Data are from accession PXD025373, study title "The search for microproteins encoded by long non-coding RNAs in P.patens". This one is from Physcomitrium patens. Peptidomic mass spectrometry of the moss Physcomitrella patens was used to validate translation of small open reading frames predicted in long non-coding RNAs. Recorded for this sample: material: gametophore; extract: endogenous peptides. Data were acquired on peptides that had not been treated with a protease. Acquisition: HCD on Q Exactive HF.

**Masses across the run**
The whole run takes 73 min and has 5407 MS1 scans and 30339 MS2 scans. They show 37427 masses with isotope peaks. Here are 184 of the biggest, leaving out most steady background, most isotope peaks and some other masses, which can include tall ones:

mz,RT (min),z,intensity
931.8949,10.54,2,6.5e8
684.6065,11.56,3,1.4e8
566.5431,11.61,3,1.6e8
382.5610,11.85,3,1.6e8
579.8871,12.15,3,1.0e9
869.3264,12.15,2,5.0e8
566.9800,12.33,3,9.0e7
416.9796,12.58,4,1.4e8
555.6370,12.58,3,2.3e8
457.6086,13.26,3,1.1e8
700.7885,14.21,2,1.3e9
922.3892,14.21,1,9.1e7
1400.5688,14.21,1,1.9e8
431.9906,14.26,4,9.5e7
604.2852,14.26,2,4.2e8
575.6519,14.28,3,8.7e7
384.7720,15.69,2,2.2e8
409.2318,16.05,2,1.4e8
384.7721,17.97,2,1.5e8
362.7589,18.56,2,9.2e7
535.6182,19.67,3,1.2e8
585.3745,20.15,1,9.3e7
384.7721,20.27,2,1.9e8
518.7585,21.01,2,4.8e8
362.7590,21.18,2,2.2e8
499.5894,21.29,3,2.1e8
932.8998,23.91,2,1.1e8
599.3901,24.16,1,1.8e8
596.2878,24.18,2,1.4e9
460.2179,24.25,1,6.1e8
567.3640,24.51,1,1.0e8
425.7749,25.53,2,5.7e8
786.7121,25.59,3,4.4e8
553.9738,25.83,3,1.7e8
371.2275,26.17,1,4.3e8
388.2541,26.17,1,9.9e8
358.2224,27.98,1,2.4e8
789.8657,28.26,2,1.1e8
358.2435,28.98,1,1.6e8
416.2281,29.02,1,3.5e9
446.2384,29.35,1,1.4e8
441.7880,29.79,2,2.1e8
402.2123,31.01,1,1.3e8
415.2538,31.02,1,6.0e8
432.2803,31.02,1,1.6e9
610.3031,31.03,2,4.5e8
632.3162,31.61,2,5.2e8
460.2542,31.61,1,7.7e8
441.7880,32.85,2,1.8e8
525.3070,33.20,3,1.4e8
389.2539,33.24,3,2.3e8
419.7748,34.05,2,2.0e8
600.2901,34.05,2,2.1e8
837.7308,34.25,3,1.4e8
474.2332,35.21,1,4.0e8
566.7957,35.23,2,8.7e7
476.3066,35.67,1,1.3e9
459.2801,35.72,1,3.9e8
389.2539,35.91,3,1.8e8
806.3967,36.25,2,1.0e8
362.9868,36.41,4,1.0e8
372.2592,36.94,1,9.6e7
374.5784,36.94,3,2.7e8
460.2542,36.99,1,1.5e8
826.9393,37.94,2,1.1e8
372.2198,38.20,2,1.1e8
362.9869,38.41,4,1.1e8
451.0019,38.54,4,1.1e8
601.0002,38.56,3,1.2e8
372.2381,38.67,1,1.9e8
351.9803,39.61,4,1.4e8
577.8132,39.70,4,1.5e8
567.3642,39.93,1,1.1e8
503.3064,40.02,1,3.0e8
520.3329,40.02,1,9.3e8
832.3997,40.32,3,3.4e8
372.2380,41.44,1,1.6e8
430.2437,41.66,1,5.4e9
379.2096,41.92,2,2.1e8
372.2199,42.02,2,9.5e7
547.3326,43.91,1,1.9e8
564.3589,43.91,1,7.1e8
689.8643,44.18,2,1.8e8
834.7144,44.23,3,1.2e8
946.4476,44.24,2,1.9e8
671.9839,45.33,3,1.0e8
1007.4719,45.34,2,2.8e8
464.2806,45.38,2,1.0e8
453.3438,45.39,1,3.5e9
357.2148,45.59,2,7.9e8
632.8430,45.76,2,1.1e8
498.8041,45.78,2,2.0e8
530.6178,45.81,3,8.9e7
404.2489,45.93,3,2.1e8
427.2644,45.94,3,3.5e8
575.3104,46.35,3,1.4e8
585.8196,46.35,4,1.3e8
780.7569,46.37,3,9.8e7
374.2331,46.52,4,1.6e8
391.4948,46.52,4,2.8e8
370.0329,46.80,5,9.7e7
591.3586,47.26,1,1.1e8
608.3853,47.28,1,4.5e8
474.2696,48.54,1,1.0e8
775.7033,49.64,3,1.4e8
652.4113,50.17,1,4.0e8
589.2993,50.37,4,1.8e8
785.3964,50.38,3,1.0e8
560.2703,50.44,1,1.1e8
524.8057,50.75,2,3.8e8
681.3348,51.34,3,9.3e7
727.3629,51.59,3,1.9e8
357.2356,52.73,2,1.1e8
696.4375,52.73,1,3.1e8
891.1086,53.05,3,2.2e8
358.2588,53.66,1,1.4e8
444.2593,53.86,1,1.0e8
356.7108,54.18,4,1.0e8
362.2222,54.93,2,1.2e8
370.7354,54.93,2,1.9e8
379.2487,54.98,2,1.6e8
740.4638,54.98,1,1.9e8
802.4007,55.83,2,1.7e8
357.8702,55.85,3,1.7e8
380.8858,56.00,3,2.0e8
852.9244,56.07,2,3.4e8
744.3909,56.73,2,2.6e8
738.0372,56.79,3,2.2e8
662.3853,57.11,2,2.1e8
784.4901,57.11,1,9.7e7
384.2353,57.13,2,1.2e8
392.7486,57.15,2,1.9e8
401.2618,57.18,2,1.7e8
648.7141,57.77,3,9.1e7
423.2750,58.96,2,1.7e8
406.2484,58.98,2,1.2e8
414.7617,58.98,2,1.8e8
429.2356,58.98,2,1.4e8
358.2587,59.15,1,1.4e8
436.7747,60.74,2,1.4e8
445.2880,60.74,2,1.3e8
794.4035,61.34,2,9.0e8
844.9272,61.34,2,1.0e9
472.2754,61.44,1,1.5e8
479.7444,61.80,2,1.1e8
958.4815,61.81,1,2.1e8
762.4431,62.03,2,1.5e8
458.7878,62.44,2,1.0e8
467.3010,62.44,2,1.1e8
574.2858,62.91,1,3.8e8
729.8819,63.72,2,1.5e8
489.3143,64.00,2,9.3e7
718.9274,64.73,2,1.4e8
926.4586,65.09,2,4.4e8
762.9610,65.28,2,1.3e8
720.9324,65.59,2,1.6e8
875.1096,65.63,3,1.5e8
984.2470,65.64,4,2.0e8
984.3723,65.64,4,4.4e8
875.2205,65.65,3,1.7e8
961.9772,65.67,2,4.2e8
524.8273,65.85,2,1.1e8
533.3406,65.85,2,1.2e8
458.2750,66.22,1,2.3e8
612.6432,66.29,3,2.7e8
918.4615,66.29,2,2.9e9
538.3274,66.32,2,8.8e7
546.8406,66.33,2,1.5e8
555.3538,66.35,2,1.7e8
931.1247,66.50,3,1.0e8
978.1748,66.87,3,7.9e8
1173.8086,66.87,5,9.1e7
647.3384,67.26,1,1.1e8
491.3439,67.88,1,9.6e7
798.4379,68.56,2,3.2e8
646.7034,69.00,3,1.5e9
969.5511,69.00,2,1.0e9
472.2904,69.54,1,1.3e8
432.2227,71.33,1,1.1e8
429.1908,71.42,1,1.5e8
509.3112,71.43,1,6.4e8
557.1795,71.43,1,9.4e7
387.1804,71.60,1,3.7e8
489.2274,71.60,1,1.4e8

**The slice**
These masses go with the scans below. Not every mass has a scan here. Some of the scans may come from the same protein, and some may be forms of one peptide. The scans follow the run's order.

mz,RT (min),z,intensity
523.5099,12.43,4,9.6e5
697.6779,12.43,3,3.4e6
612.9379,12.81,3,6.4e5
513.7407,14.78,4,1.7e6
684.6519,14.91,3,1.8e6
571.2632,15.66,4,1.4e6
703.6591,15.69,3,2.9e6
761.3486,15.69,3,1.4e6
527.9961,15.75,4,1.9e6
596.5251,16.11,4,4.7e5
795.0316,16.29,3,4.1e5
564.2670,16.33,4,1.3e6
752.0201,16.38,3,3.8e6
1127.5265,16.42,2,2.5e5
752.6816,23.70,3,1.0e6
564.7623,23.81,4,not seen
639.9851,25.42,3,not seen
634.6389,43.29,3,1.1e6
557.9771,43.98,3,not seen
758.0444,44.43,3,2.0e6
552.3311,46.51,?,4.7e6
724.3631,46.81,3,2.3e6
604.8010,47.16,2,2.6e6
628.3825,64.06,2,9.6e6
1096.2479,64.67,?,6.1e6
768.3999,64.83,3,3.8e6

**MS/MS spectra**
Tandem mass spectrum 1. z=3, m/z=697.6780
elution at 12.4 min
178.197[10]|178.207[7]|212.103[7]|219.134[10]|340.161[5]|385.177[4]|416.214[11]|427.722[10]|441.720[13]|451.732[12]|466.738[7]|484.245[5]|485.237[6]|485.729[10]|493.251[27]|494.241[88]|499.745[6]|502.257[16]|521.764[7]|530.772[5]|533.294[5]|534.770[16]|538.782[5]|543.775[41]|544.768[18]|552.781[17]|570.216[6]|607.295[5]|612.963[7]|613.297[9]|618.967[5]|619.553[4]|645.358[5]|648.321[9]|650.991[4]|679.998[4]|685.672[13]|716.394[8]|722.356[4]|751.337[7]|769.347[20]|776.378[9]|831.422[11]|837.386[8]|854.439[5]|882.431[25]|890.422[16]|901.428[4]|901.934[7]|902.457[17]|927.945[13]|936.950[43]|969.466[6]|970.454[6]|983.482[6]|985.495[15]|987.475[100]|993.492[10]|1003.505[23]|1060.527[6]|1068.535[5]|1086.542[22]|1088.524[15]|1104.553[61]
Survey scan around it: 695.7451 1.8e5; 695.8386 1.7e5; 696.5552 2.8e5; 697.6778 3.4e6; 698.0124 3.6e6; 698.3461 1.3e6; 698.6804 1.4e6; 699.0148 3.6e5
Assigned peaks:
219.134  y2+
533.294  y5+
648.321  y6+
776.378  y7+
890.422  y8+
987.475  y9+
494.241  y9++
1088.524  y10+
544.768  y10++
645.358  b6+
716.394  b7+
831.422  b8+
416.214  b8++
902.457  b9+
451.732  b9++
1003.505  b10+
502.257  b10++
1104.553  b11+
552.781  b11++
722.356  b14++
837.386  b16++
901.428  b17++
936.950  b18++
993.492  b19++
969.466  y9-H2O+
970.454  y9-NH3+
485.237  y9-H2O++
485.729  y9-NH3++
985.495  b10-H2O+
493.251  b10-H2O++
1086.542  b11-H2O+
543.775  b11-H2O++
927.945  b18-H2O++
212.103  int(PN)
340.161  int(PNQ)
570.216  int(PNQDD)
901.934  b17++ 13C
Proposed peptide: KAKDTTADATTPNQDDKALS - secure, 99%
Protein: Uncharacterized protein (LOC112275912, A0A2K1IJ93)

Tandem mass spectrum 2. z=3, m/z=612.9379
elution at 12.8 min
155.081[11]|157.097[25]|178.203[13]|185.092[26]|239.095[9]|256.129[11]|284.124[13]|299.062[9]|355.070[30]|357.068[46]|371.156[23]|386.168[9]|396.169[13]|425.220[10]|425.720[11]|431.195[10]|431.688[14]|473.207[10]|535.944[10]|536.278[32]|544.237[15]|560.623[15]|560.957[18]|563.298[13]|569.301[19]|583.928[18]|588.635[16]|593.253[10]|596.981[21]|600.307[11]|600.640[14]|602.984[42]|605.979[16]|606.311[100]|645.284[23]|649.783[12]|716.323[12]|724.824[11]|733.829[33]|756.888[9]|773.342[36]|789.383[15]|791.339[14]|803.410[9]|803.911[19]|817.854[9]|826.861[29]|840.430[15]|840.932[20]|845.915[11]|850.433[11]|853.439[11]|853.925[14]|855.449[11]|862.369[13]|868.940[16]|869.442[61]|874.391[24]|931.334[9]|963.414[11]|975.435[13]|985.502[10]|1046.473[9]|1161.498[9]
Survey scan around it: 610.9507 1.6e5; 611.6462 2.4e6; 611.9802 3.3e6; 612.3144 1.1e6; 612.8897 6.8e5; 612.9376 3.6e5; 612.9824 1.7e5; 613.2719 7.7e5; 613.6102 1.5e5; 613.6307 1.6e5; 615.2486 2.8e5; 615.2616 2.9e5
Assigned peaks:
386.168  y3+
544.237  y5+
645.284  y6+
716.323  y7+
773.342  y8+
874.391  y9+
975.435  y10+
1046.473  y11+
1161.498  y12+
649.783  y13++
733.829  y15++
826.861  y17++
583.928  y18+++
185.092  b2+
256.129  b3+
371.156  b4+
791.339  b8+
396.169  b8++
862.369  b9+
431.688  b9++
963.414  b10+
724.824  y15-H2O++
817.854  y17-H2O++
473.207  b10-H2O++
157.097  a2+
284.124  int(PAD)
Proposed peptide: SPADPAHDATTGATGTHTE - secure, 99%
Protein: Uncharacterized protein (LOC112275912, A0A2K1IJ93)

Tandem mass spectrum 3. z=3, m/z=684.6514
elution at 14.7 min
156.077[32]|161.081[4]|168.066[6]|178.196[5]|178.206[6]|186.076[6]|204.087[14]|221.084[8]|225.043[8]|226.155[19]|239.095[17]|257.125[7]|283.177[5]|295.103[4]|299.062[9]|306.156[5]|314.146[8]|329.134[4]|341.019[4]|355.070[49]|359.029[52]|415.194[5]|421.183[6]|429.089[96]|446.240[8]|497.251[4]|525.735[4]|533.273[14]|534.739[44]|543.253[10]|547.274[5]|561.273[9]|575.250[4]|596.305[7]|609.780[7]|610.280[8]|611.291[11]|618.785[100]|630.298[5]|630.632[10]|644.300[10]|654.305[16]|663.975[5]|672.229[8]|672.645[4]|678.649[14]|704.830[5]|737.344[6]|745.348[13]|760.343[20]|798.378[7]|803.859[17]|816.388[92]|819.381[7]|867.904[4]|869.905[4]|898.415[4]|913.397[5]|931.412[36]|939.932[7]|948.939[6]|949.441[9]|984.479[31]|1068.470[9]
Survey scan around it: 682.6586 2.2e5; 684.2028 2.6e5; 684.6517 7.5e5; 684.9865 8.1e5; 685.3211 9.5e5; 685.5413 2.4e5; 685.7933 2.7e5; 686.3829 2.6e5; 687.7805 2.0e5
Assigned peaks:
156.077  y1+
257.125  y2+
314.146  y3+
415.194  y4+
543.253  y6+
644.300  y7+
745.348  y8+
931.412  y10+
1068.470  y11+
534.739  y11++
760.343  y16++
803.859  y17++
867.904  y18++
611.291  y19+++
630.298  y20+++
446.240  b4+
533.273  b5+
816.388  b8+
984.479  b10+
561.273  b11++
618.785  b12++
654.305  b13++
704.830  b14++
819.381  b17++
869.905  b18++
898.415  b19++
948.939  b20++
913.397  y10-H2O+
525.735  y11-H2O++
798.378  b8-H2O+
609.780  b12-H2O++
939.932  b20-H2O++
678.649  precursor-H2O+++
226.155  int(PK)
283.177  int(GPK)
306.156  int(PAH)
421.183  int(DPAH)
596.305  int(PKSPAD)
610.280  b12-H2O++ 13C
630.632  y20+++ 13C
949.441  b20++ 13C
Proposed peptide: YGPKSPADPAHDATTGATGTH - secure, 99%
Protein: Uncharacterized protein (LOC112275912, A0A2K1IJ93)

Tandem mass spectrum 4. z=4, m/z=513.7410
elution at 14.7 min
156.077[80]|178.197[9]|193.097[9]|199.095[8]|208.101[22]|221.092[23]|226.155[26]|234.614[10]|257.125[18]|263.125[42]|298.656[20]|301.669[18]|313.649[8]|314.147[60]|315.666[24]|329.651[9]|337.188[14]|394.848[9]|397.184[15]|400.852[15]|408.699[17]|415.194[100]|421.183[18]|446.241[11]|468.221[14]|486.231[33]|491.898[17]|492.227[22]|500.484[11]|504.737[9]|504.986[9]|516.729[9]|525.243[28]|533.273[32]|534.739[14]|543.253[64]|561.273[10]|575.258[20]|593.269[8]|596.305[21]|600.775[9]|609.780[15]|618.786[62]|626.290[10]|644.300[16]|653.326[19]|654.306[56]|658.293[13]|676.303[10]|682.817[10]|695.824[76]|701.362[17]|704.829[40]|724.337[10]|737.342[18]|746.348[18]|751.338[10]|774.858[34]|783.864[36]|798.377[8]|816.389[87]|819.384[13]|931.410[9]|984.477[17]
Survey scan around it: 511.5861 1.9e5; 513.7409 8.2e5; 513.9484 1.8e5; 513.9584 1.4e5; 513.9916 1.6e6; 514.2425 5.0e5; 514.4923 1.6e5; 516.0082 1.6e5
Same neutral mass as scan 3, in a different charge state and at about the same time. Shared peaks include that scan's y1+, y2+, y3+, y4+, y6+, y7+, y10+ and y11++.
Assigned peaks:
156.077  y1+
257.125  y2+
314.147  y3+
415.194  y4+
208.101  y4++
486.231  y5+
543.253  y6+
644.300  y7+
931.410  y10+
534.739  y11++
676.303  y14++
221.092  b2+
446.241  b4+
533.273  b5+
315.666  b6++
701.362  b7+
816.389  b8+
408.699  b8++
984.477  b10+
561.273  b11++
618.786  b12++
654.306  b13++
704.829  b14++
783.864  b16++
819.384  b17++
397.184  y4-H2O+
199.095  y4-H2O++
468.221  y5-H2O+
234.614  y5-H2O++
525.243  y6-H2O+
263.125  y6-H2O++
626.290  y7-H2O+
313.649  y7-H2O++
751.338  y16-H2O++
798.377  b8-H2O+
609.780  b12-H2O++
695.824  b14-H2O++
746.348  b15-H2O++
774.858  b16-H2O++
193.097  a2+
226.155  int(PK)
421.183  int(DPAH)
593.269  int(PAHDAT)
596.305  int(PKSPAD)
Proposed peptide: YGPKSPADPAHDATTGATGTH - secure, 99%
Protein: Uncharacterized protein (LOC112275912, A0A2K1IJ93)

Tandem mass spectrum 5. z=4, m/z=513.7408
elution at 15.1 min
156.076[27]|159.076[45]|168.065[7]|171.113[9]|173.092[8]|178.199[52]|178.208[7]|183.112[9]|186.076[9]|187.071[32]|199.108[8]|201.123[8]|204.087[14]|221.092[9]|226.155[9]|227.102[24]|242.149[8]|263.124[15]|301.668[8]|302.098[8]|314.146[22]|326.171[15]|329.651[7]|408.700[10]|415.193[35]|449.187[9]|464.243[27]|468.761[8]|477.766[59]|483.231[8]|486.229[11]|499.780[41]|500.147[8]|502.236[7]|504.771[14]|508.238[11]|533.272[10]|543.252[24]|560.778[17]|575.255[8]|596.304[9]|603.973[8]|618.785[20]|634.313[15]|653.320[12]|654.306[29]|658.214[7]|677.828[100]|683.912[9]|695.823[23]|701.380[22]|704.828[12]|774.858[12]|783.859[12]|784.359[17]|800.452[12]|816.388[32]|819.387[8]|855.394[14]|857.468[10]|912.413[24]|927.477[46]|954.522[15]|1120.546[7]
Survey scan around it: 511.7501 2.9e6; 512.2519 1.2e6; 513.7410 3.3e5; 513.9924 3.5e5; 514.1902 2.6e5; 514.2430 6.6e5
The same precursor as scan 4 and at about the same time. Recurring here: that scan's b14++, b16++, b17++, y1+, y3+, y4+, y5+ and y6+.
Assigned peaks:
156.076  y1+
314.146  y3+
415.193  y4+
486.229  y5+
543.252  y6+
221.092  b2+
533.272  b5+
816.388  b8+
408.700  b8++
618.785  b12++
654.306  b13++
704.828  b14++
783.859  b16++
819.387  b17++
263.124  y6-H2O++
695.823  b14-H2O++
774.858  b16-H2O++
596.304  int(PKSPAD)
784.359  b16++ 13C
Proposed peptide: YGPKSPADPAHDATTGATGTH - secure, 99%
Protein: Uncharacterized protein (LOC112275912, A0A2K1IJ93)

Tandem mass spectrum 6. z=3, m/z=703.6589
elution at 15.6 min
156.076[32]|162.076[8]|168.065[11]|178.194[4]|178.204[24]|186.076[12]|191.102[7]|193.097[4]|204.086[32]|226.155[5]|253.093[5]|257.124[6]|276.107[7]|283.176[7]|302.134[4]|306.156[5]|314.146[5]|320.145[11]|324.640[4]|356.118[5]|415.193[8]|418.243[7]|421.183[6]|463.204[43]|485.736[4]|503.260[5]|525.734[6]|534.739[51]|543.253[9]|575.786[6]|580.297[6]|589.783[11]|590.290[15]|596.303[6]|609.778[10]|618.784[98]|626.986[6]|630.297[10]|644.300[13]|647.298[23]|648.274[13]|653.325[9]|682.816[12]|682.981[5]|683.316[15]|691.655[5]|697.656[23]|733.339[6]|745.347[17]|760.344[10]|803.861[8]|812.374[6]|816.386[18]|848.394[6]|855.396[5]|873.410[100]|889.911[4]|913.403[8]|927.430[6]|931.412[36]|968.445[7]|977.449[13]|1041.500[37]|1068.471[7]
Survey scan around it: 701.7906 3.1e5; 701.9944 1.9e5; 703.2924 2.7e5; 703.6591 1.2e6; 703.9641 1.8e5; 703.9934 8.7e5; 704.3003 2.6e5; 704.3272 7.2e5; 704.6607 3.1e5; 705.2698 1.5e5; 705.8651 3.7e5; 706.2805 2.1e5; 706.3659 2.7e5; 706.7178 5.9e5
Relative to scan 4, this peptide measures about 57.02 Da heavier. Shared peaks include that scan's y1+, y2+, y3+, y4+, y6+, y7+, y10+ and y11++. Shifted by that mass, divided by the ion's charge: scan 4's b4+ to 503.260 (b5+ here), b5+ to 590.290 (b6+ here), b8+ to 873.410 (b9+ here), b10+ to 1041.500 (b11+ here), b11++ to 589.783 (b12++ here).
Assigned peaks:
156.076  y1+
257.124  y2+
314.146  y3+
415.193  y4+
543.253  y6+
644.300  y7+
745.347  y8+
816.386  y9+
931.412  y10+
1068.471  y11+
534.739  y11++
618.784  y13++
760.344  y16++
803.861  y17++
630.297  y20+++
503.260  b5+
590.290  b6+
873.410  b9+
485.736  b10++
1041.500  b11+
589.783  b12++
647.298  b13++
682.816  b14++
733.339  b15++
812.374  b17++
977.449  b21++
913.403  y10-H2O+
525.734  y11-H2O++
609.778  y13-H2O++
855.396  b9-H2O+
968.445  b21-H2O++
193.097  a2+
697.656  precursor-H2O+++
226.155  int(PK)
253.093  int(HD)
283.176  int(GPK)
306.156  int(PAH)
421.183  int(DPAH)
596.303  int(PKSPAD)
683.316  b14++ 13C
Proposed peptide: GYGPKSPADPAHDATTGATGTH - secure, 99%
Protein: Uncharacterized protein (LOC112275912, A0A2K1IJ93)

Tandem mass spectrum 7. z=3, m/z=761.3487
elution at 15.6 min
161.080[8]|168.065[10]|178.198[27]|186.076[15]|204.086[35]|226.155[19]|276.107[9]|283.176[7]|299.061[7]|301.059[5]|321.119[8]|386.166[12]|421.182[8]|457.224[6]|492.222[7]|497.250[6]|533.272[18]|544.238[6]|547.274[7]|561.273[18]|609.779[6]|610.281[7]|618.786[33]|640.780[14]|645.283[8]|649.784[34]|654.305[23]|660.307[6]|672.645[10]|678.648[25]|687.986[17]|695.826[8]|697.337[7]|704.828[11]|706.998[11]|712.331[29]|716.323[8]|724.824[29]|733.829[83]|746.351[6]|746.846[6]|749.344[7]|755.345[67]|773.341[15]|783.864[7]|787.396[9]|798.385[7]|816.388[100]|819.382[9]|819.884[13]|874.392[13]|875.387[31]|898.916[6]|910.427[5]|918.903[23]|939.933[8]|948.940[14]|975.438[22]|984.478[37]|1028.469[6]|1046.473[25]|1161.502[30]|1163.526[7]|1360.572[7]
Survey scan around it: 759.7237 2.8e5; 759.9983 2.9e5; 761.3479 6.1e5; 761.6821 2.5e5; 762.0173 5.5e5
Against scan 4, the neutral mass is about 230.09 Da heavier. The peaks in common include scan 4's b8+, b10+, b11++, b12++, b13++, b14++, b16++ and b17++. Shifted by that mass: scan 4's y1+ to 386.166 (y3+ here), y3+ to 544.238 (y5+ here), y4+ to 645.283 (y6+ here), y5+ to 716.323 (y7+ here), y6+ to 773.341 (y8+ here).
Assigned peaks:
386.166  y3+
544.238  y5+
645.283  y6+
716.323  y7+
773.341  y8+
874.392  y9+
975.438  y10+
1046.473  y11+
1161.502  y12+
649.784  y13++
733.829  y15++
875.387  y18++
918.903  y19++
687.986  y21+++
706.998  y22+++
533.272  b5+
816.388  b8+
457.224  b9++
984.478  b10+
561.273  b11++
618.786  b12++
654.305  b13++
704.828  b14++
755.345  b15++
783.864  b16++
819.382  b17++
948.940  b20++
1028.469  y11-H2O+
640.780  y13-H2O++
724.824  y15-H2O++
798.385  b8-H2O+
609.779  b12-H2O++
695.826  b14-H2O++
746.351  b15-H2O++
746.846  b15-NH3++
939.933  b20-H2O++
226.155  int(PK)
283.176  int(GPK)
421.182  int(DPAH)
492.222  int(PAHDA)
610.281  b12-H2O++ 13C
819.884  b17++ 13C
Proposed peptide: YGPKSPADPAHDATTGATGTHTE - secure, 99%
Protein: Uncharacterized protein (LOC112275912, A0A2K1IJ93)

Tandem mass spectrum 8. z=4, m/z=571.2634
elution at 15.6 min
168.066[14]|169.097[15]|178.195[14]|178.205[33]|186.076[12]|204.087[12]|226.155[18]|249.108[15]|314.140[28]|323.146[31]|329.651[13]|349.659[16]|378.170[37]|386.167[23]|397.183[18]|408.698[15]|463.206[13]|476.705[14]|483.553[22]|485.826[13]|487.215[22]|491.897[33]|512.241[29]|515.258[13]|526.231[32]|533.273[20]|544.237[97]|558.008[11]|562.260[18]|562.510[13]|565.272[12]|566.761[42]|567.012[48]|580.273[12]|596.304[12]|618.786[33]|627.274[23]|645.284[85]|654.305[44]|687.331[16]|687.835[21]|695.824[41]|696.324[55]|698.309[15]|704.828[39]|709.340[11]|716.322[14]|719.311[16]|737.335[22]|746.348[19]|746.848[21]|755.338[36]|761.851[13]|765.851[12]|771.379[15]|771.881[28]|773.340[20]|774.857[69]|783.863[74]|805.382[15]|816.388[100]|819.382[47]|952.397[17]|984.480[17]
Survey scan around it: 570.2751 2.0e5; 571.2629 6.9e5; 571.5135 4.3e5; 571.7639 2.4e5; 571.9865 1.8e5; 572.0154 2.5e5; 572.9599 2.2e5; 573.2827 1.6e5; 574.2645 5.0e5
Same neutral mass as scan 7, at another charge and at about the same time. The peaks in common include scan 7's b14++, b16++, b17++, y3+, y5+, y6+, y7+ and y8+.
Assigned peaks:
249.108  y2+
386.167  y3+
487.215  y4+
544.237  y5+
645.284  y6+
323.146  y6++
716.322  y7+
773.340  y8+
533.273  b5+
816.388  b8+
408.698  b8++
984.480  b10+
618.786  b12++
654.305  b13++
704.828  b14++
783.863  b16++
819.382  b17++
580.273  b18+++
526.231  y5-H2O+
627.274  y6-H2O+
314.140  y6-H2O++
698.309  y7-H2O+
349.659  y7-H2O++
378.170  y8-H2O++
515.258  b5-H2O+
695.824  b14-H2O++
746.348  b15-H2O++
774.857  b16-H2O++
566.761  precursor-H2O++++
567.012  precursor-NH3++++
169.097  int(PA)
226.155  int(PK)
397.183  int(TGTH)
596.304  int(PKSPAD)
696.324  b14-H2O++ 13C
746.848  b15-H2O++ 13C
Proposed peptide: YGPKSPADPAHDATTGATGTHTE - secure, 99%
Protein: Uncharacterized protein (LOC112275912, A0A2K1IJ93)

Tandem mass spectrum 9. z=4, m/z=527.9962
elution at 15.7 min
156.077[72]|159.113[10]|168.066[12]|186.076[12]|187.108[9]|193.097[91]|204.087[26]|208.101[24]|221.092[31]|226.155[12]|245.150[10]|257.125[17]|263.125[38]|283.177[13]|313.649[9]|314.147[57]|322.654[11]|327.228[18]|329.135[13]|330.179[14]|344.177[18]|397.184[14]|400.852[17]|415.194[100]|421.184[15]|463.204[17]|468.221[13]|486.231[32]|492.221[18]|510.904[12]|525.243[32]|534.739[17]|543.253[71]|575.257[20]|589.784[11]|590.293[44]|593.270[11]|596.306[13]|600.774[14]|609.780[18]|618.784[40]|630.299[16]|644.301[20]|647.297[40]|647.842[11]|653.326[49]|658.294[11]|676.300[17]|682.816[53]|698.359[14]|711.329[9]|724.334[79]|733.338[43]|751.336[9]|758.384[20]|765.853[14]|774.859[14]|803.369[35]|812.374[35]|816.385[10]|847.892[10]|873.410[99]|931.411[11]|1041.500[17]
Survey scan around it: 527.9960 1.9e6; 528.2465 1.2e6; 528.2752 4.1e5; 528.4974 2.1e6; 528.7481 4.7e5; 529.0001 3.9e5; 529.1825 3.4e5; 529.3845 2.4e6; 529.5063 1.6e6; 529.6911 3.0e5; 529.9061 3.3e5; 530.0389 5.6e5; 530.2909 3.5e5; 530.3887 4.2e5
The same neutral mass as scan 6, at another charge and at about the same time. Shared peaks include scan 6's y4+, y6+, y7+, y9+, y10+, y11++, y13++ and y20+++.
Assigned peaks:
156.077  y1+
257.125  y2+
314.147  y3+
415.194  y4+
208.101  y4++
486.231  y5+
543.253  y6+
644.301  y7+
322.654  y7++
816.385  y9+
931.411  y10+
534.739  y11++
618.784  y13++
676.300  y14++
630.299  y20+++
221.092  b2+
590.293  b6+
344.177  b7++
758.384  b8+
873.410  b9+
1041.500  b11+
589.784  b12++
647.297  b13++
682.816  b14++
733.338  b15++
812.374  b17++
847.892  b18++
397.184  y4-H2O+
468.221  y5-H2O+
525.243  y6-H2O+
263.125  y6-H2O++
313.649  y7-H2O++
609.780  y13-H2O++
751.336  y16-H2O++
724.334  b15-H2O++
774.859  b16-H2O++
803.369  b17-H2O++
193.097  a2+
226.155  int(PK)
283.177  int(GPK)
421.184  int(DPAH)
492.221  int(PAHDA)
593.270  int(PAHDAT)
596.306  int(PKSPAD)
Proposed peptide: GYGPKSPADPAHDATTGATGTH - secure, 99%
Protein: Uncharacterized protein (LOC112275912, A0A2K1IJ93)

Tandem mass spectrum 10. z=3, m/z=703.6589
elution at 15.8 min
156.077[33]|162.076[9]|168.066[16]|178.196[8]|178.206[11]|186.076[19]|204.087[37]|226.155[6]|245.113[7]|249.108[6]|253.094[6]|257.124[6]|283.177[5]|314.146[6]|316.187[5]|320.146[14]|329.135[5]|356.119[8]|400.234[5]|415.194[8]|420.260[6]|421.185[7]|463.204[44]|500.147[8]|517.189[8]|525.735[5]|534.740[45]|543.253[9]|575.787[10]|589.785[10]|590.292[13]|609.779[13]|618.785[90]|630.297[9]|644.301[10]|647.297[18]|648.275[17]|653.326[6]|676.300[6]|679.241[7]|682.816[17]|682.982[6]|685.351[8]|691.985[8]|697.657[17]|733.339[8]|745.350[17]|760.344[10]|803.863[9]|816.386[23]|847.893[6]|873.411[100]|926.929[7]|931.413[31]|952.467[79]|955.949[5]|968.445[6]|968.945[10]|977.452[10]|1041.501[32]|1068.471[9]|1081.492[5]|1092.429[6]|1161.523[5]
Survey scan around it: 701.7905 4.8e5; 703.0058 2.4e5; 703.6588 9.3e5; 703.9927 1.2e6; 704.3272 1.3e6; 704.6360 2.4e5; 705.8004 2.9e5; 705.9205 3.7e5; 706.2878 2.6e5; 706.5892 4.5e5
The same precursor as scan 6 and at about the same time. Recurring here: that scan's y9+, y10+, y11+, y11++, y13++, y16++, y17++ and y20+++.
Assigned peaks:
156.077  y1+
257.124  y2+
314.146  y3+
415.194  y4+
543.253  y6+
644.301  y7+
745.350  y8+
816.386  y9+
931.413  y10+
1068.471  y11+
534.740  y11++
618.785  y13++
676.300  y14++
760.344  y16++
803.863  y17++
630.297  y20+++
590.292  b6+
873.411  b9+
1041.501  b11+
589.785  b12++
647.297  b13++
682.816  b14++
733.339  b15++
847.893  b18++
926.929  b20++
977.452  b21++
525.735  y11-H2O++
609.779  y13-H2O++
968.445  b21-H2O++
968.945  b21-NH3++
697.657  precursor-H2O+++
226.155  int(PK)
253.094  int(HD)
283.177  int(GPK)
421.185  int(DPAH)
Proposed peptide: GYGPKSPADPAHDATTGATGTH - secure, 99%
Protein: Uncharacterized protein (LOC112275912, A0A2K1IJ93)

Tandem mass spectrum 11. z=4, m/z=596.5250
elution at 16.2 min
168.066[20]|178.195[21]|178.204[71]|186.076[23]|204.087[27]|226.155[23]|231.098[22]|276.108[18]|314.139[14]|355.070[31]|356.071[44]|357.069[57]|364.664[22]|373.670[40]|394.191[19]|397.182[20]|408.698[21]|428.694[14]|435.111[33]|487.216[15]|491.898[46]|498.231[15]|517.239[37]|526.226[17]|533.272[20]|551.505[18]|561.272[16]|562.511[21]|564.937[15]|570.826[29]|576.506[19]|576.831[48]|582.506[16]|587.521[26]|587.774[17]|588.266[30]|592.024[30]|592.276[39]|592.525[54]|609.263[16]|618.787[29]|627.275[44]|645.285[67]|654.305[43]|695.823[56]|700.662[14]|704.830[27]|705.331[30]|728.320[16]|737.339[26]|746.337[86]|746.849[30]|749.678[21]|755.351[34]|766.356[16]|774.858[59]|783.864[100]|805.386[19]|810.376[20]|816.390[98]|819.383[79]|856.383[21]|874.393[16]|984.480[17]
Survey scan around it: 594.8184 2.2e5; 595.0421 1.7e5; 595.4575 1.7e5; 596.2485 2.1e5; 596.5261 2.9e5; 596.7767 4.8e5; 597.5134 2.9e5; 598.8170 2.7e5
Relative to scan 8, the neutral mass is about 101.05 Da heavier. Recurring here: scan 8's b8+, b8++, b10+, b12++, b13++, b14++, b16++ and b17++. Shifted by that mass, divided by the ion's charge: scan 8's y3+ to 487.216 (y4+ here), y4+ to 588.266 (y5+ here), y5+ to 645.285 (y6+ here), y6+ to 746.337 (y7+ here), y6++ to 373.670 (y7++ here).
Assigned peaks:
487.216  y4+
588.266  y5+
645.285  y6+
746.337  y7+
373.670  y7++
874.393  y9+
517.239  y21++++
533.272  b5+
816.390  b8+
408.698  b8++
984.480  b10+
561.272  b11++
618.787  b12++
654.305  b13++
704.830  b14++
755.351  b15++
783.864  b16++
819.383  b17++
231.098  y2-H2O+
627.275  y6-H2O+
314.139  y6-H2O++
728.320  y7-H2O+
364.664  y7-H2O++
856.383  y9-H2O+
428.694  y9-H2O++
695.823  b14-H2O++
774.858  b16-H2O++
810.376  b17-H2O++
592.024  precursor-H2O++++
592.276  precursor-NH3++++
226.155  int(PK)
397.182  int(TGTH)
592.525  precursor-NH3++++ 13C
705.331  b14++ 13C
Proposed peptide: YGPKSPADPAHDATTGATGTHTET - secure, 99%
Protein: Uncharacterized protein (LOC112275912, A0A2K1IJ93)

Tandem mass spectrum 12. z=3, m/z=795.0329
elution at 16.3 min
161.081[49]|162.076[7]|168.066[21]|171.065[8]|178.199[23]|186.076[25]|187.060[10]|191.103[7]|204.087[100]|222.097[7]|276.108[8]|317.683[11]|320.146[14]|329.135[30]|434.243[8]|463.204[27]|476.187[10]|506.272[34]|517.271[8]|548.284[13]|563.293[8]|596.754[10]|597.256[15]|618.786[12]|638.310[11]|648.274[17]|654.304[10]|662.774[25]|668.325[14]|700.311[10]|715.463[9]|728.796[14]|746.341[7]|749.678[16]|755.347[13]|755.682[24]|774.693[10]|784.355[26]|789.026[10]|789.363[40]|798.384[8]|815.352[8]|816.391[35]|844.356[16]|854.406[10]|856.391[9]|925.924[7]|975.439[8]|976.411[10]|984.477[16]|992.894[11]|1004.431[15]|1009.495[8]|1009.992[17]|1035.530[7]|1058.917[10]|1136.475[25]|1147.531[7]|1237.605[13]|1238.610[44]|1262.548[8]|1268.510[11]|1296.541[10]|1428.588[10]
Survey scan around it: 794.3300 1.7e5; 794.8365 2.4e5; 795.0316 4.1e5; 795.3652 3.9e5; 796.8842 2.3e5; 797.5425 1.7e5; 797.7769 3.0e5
Same neutral mass as scan 11, at another charge and at about the same time. The peaks in common include that scan's b8+, b10+, b12++, b13++, b15++ and y7+.
Assigned peaks:
746.341  y7+
975.439  y10+
1147.531  y12+
1262.548  y13+
700.311  y14++
784.355  y16++
925.924  y19++
816.391  b8+
984.477  b10+
618.786  b12++
654.304  b13++
755.347  b15++
856.391  y9-H2O+
798.384  b8-H2O+
789.026  precursor-H2O+++
789.363  precursor-NH3+++
Proposed peptide: YGPKSPADPAHDATTGATGTHTET - probable, 90%
Protein: Uncharacterized protein (LOC112275912, A0A2K1IJ93)

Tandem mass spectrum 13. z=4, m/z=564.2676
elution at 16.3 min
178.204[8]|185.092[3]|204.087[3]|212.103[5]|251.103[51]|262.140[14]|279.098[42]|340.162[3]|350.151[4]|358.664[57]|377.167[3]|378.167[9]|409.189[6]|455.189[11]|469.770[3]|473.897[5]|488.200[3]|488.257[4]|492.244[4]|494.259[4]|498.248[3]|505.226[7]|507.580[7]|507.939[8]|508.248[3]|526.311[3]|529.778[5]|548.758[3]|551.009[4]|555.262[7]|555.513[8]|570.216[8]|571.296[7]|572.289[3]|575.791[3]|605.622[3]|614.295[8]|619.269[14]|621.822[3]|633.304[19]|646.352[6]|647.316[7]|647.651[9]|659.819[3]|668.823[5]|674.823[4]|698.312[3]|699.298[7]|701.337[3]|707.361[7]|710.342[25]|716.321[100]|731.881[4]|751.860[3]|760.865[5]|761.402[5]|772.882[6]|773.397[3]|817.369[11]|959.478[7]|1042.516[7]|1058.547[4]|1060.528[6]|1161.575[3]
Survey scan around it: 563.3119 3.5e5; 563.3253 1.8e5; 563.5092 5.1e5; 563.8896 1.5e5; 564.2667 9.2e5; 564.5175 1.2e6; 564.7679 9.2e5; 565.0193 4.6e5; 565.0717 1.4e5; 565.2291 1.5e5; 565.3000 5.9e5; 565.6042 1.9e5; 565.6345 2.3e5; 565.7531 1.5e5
Assigned peaks:
262.140  y2+
377.167  y3+
505.226  y4+
619.269  y5+
716.321  y6+
358.664  y6++
817.369  y7+
409.189  y7++
279.098  b2+
378.167  b3+
575.791  b11++
633.304  b12++
668.823  b13++
488.200  y4-NH3+
698.312  y6-H2O+
699.298  y6-NH3+
350.151  y6-NH3++
659.819  b13-H2O++
710.342  b14-H2O++
760.865  b15-H2O++
251.103  a2+
212.103  int(PN)
340.162  int(PNQ)
455.189  int(PNQD)
570.216  int(PNQDD)
Proposed peptide: DYVGKAKDTTADATTPNQDDK - secure, 99%
Protein: Uncharacterized protein (LOC112275912, A0A2K1IJ93)

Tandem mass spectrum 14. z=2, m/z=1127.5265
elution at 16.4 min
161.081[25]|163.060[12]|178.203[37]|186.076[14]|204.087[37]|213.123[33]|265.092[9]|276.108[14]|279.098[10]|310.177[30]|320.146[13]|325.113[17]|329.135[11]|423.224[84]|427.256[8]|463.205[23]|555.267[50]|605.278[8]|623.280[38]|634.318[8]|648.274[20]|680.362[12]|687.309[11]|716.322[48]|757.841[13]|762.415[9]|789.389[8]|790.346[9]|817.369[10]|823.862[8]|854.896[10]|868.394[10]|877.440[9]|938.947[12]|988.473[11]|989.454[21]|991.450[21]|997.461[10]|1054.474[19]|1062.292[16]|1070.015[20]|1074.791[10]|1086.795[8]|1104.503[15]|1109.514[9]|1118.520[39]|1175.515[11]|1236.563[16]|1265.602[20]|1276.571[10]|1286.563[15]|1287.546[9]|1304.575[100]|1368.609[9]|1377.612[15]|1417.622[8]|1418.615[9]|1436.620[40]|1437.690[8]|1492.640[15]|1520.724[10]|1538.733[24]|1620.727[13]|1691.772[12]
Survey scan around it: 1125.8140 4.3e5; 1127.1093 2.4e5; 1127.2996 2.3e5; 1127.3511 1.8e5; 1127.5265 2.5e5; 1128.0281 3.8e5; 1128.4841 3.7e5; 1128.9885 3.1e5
Same neutral mass as scan 13, in a different charge state and at about the same time. Recurring here: scan 13's b2+, y6+ and y7+.
Assigned peaks:
716.322  y6+
817.369  y7+
989.454  y9+
1175.515  y11+
1276.571  y12+
1377.612  y13+
1492.640  y14+
1620.727  y15+
1691.772  y16+
938.947  y18++
988.473  y19++
1070.015  y20++
279.098  b2+
634.318  b6+
762.415  b7+
877.440  b8+
1265.602  b12+
1437.690  b14+
1538.733  b15+
1054.474  b20++
1520.724  b15-H2O+
1118.520  precursor-H2O++
Proposed peptide: DYVGKAKDTTADATTPNQDDK - secure, 99%
Protein: Uncharacterized protein (LOC112275912, A0A2K1IJ93)

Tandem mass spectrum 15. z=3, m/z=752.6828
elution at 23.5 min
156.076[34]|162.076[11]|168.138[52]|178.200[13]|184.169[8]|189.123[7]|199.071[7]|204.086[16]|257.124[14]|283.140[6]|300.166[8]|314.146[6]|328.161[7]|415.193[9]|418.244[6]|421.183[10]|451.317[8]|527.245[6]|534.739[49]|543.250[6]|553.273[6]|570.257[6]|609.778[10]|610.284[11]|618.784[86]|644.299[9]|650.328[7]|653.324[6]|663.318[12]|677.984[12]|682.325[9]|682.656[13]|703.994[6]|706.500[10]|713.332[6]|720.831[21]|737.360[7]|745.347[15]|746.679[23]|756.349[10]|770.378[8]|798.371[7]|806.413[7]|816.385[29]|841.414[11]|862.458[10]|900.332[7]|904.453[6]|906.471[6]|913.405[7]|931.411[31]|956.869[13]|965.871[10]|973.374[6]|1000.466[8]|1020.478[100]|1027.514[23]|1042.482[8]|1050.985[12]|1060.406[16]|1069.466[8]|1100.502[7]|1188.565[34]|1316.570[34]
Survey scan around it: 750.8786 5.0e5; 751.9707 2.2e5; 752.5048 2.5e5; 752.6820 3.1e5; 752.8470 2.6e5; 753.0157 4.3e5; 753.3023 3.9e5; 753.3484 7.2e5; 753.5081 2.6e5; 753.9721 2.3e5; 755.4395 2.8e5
Relative to scan 9, the neutral mass is about 147.07 Da heavier. The peaks in common include scan 9's y3+, y4+, y6+, y7+, y9+, y10+, y11++ and y13++. Moved by the same mass, divided by the ion's charge: that scan's b6+ to 737.360 (b7+ here), b9+ to 1020.478 (b10+ here), b11+ to 1188.565 (b12+ here), b12++ to 663.318 (b13++ here), b13++ to 720.831 (b14++ here).
Assigned peaks:
156.076  y1+
257.124  y2+
314.146  y3+
415.193  y4+
543.250  y6+
644.299  y7+
745.347  y8+
816.385  y9+
931.411  y10+
534.739  y11++
570.257  y12++
618.784  y13++
650.328  b6+
737.360  b7+
1020.478  b10+
1188.565  b12+
663.318  b13++
720.831  b14++
756.349  b15++
1000.466  b21++
1050.985  b22++
798.371  y9-H2O+
913.405  y10-H2O+
609.778  y13-H2O++
1100.502  b11-NH3+
746.679  precursor-H2O+++
421.183  int(DPAH)
610.284  y13-H2O++ 13C
Proposed peptide: FGYGPKSPADPAHDATTGATGTH - secure, 99%
Protein: Uncharacterized protein (LOC112275912, A0A2K1IJ93)

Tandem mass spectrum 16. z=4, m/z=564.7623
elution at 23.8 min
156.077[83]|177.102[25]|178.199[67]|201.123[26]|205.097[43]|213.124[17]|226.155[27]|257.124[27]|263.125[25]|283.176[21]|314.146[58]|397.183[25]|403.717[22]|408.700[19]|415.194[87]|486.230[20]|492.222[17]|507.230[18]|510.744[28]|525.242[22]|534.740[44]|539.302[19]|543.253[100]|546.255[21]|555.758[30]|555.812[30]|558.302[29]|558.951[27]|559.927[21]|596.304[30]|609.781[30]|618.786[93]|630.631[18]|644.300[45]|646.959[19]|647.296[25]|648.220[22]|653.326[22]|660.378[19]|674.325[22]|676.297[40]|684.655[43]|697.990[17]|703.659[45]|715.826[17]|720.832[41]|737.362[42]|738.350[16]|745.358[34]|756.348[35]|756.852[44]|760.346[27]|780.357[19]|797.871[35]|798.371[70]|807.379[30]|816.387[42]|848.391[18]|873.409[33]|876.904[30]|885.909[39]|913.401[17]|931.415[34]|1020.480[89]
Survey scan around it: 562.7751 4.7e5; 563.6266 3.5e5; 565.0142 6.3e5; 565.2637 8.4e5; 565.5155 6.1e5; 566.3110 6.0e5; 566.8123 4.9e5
Same neutral mass as scan 15, at another charge and at about the same time. Shared peaks include that scan's y3+, y4+, y6+, y7+, y9+, y10+, y11++ and y13++.
Assigned peaks:
156.077  y1+
257.124  y2+
314.146  y3+
415.194  y4+
486.230  y5+
543.253  y6+
644.300  y7+
816.387  y9+
408.700  y9++
931.415  y10+
534.740  y11++
618.786  y13++
676.297  y14++
760.346  y16++
507.230  y16+++
684.655  y21+++
703.659  y22+++
205.097  b2+
737.362  b7+
1020.480  b10+
510.744  b10++
720.832  b14++
756.348  b15++
885.909  b18++
397.183  y4-H2O+
525.242  y6-H2O+
263.125  y6-H2O++
798.371  y9-H2O+
913.401  y10-H2O+
609.781  y13-H2O++
797.871  b16-H2O++
848.391  b17-H2O++
876.904  b18-H2O++
177.102  a2+
226.155  int(PK)
283.176  int(GPK)
492.222  int(PAHDA)
596.304  int(PKSPAD)
756.852  b15++ 13C
Proposed peptide: FGYGPKSPADPAHDATTGATGTH - secure, 99%
Protein: Uncharacterized protein (LOC112275912, A0A2K1IJ93)

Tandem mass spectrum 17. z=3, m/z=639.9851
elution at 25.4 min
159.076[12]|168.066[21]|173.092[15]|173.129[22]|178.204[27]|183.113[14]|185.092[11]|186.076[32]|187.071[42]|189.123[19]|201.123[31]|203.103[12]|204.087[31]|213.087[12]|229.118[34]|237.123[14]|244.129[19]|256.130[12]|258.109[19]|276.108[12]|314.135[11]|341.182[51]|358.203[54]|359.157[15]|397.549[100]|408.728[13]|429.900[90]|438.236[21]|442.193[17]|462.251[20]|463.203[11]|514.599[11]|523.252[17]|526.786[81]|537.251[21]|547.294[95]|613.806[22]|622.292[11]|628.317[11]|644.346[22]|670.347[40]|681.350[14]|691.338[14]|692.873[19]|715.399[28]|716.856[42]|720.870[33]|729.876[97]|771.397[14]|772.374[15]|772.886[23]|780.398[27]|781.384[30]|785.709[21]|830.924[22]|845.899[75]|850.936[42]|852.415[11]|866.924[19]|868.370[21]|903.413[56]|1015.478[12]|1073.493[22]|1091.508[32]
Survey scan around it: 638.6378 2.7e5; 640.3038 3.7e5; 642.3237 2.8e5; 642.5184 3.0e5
Assigned peaks:
681.350  y12++
729.876  y13++
780.398  y14++
830.924  y15++
187.071  b2+
258.109  b3+
359.157  b4+
720.870  y13-H2O++
771.397  y14-H2O++
442.193  b5-H2O+
159.076  a2+
Proposed peptide: ADATTPNQDDKALSEKIT - probable, 90%
Protein: Uncharacterized protein (LOC112275912, A0A2K1IJ93)

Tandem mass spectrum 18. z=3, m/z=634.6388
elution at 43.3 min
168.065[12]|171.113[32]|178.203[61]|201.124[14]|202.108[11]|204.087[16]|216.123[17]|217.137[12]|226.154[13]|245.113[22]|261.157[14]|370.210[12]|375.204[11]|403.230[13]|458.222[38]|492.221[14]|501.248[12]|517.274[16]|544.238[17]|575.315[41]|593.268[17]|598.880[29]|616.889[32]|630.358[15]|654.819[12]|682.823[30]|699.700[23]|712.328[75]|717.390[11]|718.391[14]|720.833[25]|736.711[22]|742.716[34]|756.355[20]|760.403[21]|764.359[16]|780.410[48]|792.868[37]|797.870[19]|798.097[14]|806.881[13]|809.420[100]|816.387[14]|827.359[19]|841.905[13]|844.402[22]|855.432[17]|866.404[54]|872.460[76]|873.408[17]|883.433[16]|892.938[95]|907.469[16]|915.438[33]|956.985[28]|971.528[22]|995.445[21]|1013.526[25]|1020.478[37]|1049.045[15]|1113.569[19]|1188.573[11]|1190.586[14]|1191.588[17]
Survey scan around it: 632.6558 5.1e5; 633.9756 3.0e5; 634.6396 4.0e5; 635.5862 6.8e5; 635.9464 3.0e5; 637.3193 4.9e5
Assigned peaks:
544.238  y5+
712.328  y7+
827.359  y8+
995.445  y10+
682.823  y14++
764.359  y15++
792.868  y16++
866.404  y17++
171.113  b2+
375.204  b4+
907.469  b9+
1190.586  b12+
370.210  int(GPKS)
492.221  int(PAHDA)
593.268  int(PAHDAT)
1191.588  b12+ 13C
Proposed peptide: GLFGYGPKSPADPAHDATT - probable, 90%
Protein: Uncharacterized protein (LOC112275912, A0A2K1IJ93)

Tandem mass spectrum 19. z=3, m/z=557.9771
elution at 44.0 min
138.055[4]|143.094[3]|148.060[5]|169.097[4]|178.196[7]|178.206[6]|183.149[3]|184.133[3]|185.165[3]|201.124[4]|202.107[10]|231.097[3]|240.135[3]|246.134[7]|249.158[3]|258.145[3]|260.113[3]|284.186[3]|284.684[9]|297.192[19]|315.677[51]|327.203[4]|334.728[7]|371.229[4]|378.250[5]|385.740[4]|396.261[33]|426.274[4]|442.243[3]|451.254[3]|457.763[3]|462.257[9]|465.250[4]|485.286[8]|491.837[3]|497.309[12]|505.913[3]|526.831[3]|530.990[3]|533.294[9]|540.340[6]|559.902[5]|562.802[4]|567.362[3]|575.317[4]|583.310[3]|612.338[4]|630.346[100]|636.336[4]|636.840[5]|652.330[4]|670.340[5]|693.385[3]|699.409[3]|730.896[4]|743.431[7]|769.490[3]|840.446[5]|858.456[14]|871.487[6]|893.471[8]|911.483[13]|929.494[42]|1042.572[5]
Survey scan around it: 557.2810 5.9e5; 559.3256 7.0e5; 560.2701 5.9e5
Assigned peaks:
462.257  y4+
533.294  y5+
630.346  y6+
315.677  y6++
743.431  y7+
871.487  y9+
258.145  b2+
371.229  b3+
858.456  b8+
929.494  b9+
465.250  b9++
1042.572  b10+
612.338  y6-H2O+
240.135  b2-H2O+
583.310  b5-H2O+
670.340  b6-H2O+
840.446  b8-H2O+
911.483  b9-H2O+
169.097  int(PA)
201.124  int(SL)
231.097  int(TE)
297.192  int(PAK)
396.261  int(PAKV)
497.309  int(PAKVT)
Proposed peptide: EKITESLGALPAKVTD - secure, 99%
Protein: Uncharacterized protein (LOC112275912, A0A2K1IJ93)

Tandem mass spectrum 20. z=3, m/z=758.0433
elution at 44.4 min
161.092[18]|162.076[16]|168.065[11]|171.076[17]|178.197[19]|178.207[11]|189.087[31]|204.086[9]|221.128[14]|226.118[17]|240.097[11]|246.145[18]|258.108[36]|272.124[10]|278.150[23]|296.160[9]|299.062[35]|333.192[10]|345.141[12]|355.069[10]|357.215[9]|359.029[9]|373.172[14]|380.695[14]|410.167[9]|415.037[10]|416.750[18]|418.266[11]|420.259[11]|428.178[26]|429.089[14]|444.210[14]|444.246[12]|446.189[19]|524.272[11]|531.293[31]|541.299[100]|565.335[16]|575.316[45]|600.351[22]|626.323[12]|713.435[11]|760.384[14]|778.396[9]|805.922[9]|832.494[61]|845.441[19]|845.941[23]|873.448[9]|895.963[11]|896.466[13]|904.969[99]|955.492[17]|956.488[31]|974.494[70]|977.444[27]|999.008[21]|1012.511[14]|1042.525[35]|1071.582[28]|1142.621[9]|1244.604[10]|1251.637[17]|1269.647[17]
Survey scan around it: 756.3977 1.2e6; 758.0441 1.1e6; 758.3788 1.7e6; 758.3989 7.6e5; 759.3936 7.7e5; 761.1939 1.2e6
Assigned peaks:
418.266  y4+
565.335  y5+
832.494  y8+
416.750  y8++
805.922  y16++
904.969  y18++
955.492  y19++
999.008  y20++
1042.525  y21++
189.087  b2+
1142.621  y11-H2O+
895.963  y18-H2O++
171.076  b2-H2O+
258.108  b3-H2O+
345.141  b4-H2O+
446.189  b5-H2O+
161.092  a2+
333.192  int(FGK)
373.172  int(SSTP)
600.351  int(PGIFGK)
896.466  y18-H2O++ 13C
Proposed peptide: STSSTPTGAAHNEAQPGIFGKLT - probable, 90%
Protein: Uncharacterized protein (LOC112275912, A0A2K1IJ93)

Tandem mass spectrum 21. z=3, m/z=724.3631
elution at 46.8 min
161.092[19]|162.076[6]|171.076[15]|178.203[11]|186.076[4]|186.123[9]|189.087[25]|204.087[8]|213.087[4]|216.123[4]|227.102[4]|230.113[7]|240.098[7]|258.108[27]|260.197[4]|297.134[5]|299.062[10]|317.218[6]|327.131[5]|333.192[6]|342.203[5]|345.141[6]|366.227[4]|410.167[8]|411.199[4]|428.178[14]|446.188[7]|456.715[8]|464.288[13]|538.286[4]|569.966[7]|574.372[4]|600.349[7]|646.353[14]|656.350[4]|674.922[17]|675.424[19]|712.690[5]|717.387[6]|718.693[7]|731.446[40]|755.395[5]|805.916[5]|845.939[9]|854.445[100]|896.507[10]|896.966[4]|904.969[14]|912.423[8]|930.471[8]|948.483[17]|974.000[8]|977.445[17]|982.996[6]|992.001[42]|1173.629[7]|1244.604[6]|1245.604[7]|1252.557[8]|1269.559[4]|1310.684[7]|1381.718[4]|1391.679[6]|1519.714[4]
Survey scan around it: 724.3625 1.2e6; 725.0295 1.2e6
Relative to scan 20, this peptide measures about 101.04 Da lighter. Shared peaks include scan 20's b2+. Moved by the same mass, divided by the ion's charge: that scan's y4+ to 317.218 (y3+ here), y5+ to 464.288 (y4+ here), y8+ to 731.446 (y7+ here), y8++ to 366.227 (y7++ here), y16++ to 755.395 (y15++ here).
Assigned peaks:
260.197  y2+
317.218  y3+
464.288  y4+
731.446  y7+
366.227  y7++
1173.629  y11+
1310.684  y12+
1381.718  y13+
755.395  y15++
805.916  y16++
854.445  y17++
904.969  y18++
948.483  y19++
992.001  y20++
189.087  b2+
845.939  y17-NH3++
982.996  y20-H2O++
171.076  b2-H2O+
258.108  b3-H2O+
345.141  b4-H2O+
446.188  b5-H2O+
161.092  a2+
718.693  precursor-NH3+++
186.123  int(GK)
230.113  int(TGA)
333.192  int(FGK)
600.349  int(PGIFGK)
Proposed peptide: STSSTPTGAAHNEAQPGIFGKL - secure, 99%
Protein: Uncharacterized protein (LOC112275912, A0A2K1IJ93)

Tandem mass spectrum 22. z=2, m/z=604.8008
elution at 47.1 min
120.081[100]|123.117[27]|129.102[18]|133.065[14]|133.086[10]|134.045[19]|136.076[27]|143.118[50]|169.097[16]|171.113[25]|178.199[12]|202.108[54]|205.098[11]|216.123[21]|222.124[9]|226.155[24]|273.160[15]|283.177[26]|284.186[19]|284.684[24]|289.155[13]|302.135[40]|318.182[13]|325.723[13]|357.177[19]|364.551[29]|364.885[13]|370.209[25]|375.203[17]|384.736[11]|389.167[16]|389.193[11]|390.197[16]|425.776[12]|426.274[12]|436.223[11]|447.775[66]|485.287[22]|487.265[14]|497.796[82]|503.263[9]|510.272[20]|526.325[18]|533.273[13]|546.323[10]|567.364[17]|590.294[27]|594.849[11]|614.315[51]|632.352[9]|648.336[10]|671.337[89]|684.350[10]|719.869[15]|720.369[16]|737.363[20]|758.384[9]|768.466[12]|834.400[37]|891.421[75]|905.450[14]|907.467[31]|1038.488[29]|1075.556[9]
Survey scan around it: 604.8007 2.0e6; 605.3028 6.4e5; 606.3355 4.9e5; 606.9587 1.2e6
Compared with scan 18, this peptide measures about 693.31 Da lighter. Recurring here: that scan's b2+, b4+ and b9+. Shifted by that mass: that scan's y10+ to 302.135 (y3+ here).
Assigned peaks:
134.045  y1+
302.135  y3+
389.167  y4+
614.315  y6+
671.337  y7+
834.400  y8+
891.421  y9+
1038.488  y10+
171.113  b2+
318.182  b3+
375.203  b4+
907.467  b9+
1075.556  b11+
143.118  a2+
169.097  int(PA)
205.098  int(FG)
226.155  int(PK)
283.177  int(GPK)
370.209  int(GPKS)
120.081  Imm-F
136.076  Imm-Y
Proposed peptide: GLFGYGPKSPAD - secure, 99%
Protein: Uncharacterized protein (LOC112275912, A0A2K1IJ93)

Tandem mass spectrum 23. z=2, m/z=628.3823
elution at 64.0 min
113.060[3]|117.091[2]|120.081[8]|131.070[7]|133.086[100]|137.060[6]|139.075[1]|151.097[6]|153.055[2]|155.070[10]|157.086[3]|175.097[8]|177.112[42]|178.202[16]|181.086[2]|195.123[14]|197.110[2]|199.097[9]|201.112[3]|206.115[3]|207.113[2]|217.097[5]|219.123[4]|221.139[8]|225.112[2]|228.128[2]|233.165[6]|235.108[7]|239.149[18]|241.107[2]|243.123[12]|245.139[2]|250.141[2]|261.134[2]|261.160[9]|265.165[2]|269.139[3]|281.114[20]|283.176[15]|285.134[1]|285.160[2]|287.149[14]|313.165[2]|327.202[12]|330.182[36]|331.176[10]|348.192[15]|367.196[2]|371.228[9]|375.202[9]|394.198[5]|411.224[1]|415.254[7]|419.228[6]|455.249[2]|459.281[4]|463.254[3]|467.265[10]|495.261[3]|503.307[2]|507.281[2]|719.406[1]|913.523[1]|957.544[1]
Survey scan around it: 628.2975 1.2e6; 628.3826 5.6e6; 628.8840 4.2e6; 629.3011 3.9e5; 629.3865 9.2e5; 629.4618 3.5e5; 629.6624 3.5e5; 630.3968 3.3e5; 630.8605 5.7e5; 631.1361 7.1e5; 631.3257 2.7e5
Assigned peaks: nothing assigned
Proposed peptide: none found

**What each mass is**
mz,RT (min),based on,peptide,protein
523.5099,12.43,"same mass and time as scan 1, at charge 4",KAKDTTADATTPNQDDKALS,Uncharacterized protein (A0A2K1IJ93)
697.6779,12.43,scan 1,KAKDTTADATTPNQDDKALS,Uncharacterized protein (A0A2K1IJ93)
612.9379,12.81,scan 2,SPADPAHDATTGATGTHTE,Uncharacterized protein (A0A2K1IJ93)
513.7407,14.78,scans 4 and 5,YGPKSPADPAHDATTGATGTH,Uncharacterized protein (A0A2K1IJ93)
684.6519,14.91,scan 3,YGPKSPADPAHDATTGATGTH,Uncharacterized protein (A0A2K1IJ93)
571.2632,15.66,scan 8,YGPKSPADPAHDATTGATGTHTE,Uncharacterized protein (A0A2K1IJ93)
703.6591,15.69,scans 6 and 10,GYGPKSPADPAHDATTGATGTH,Uncharacterized protein (A0A2K1IJ93)
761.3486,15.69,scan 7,YGPKSPADPAHDATTGATGTHTE,Uncharacterized protein (A0A2K1IJ93)
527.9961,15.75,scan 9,GYGPKSPADPAHDATTGATGTH,Uncharacterized protein (A0A2K1IJ93)
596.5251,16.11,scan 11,YGPKSPADPAHDATTGATGTHTET,Uncharacterized protein (A0A2K1IJ93)
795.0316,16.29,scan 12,YGPKSPADPAHDATTGATGTHTET,Uncharacterized protein (A0A2K1IJ93)
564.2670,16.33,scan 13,DYVGKAKDTTADATTPNQDDK,Uncharacterized protein (A0A2K1IJ93)
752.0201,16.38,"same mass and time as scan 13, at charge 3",DYVGKAKDTTADATTPNQDDK,Uncharacterized protein (A0A2K1IJ93)
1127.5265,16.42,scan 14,DYVGKAKDTTADATTPNQDDK,Uncharacterized protein (A0A2K1IJ93)
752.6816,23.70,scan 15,FGYGPKSPADPAHDATTGATGTH,Uncharacterized protein (A0A2K1IJ93)
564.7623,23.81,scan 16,FGYGPKSPADPAHDATTGATGTH,Uncharacterized protein (A0A2K1IJ93)
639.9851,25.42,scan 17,ADATTPNQDDKALSEKIT,Uncharacterized protein (A0A2K1IJ93)
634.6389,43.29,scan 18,GLFGYGPKSPADPAHDATT,Uncharacterized protein (A0A2K1IJ93)
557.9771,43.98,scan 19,EKITESLGALPAKVTD,Uncharacterized protein (A0A2K1IJ93)
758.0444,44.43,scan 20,STSSTPTGAAHNEAQPGIFGKLT,Uncharacterized protein (A0A2K1IJ93)
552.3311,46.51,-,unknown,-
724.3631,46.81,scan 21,STSSTPTGAAHNEAQPGIFGKL,Uncharacterized protein (A0A2K1IJ93)
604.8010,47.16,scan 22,GLFGYGPKSPAD,Uncharacterized protein (A0A2K1IJ93)
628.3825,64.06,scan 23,unknown,-
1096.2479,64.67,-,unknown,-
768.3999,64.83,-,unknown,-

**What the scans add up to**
- Scans 1, 2, 3, 4, 5, 6, 7, 8, 9, 10, 11, 12, 13, 14, 15, 16, 17, 18, 19, 20, 21 and 22: 14 peptides of Uncharacterized protein (LOC112275912, A0A2K1IJ93). These scans cover residues 416-455 and 465-515 of its 516 residues.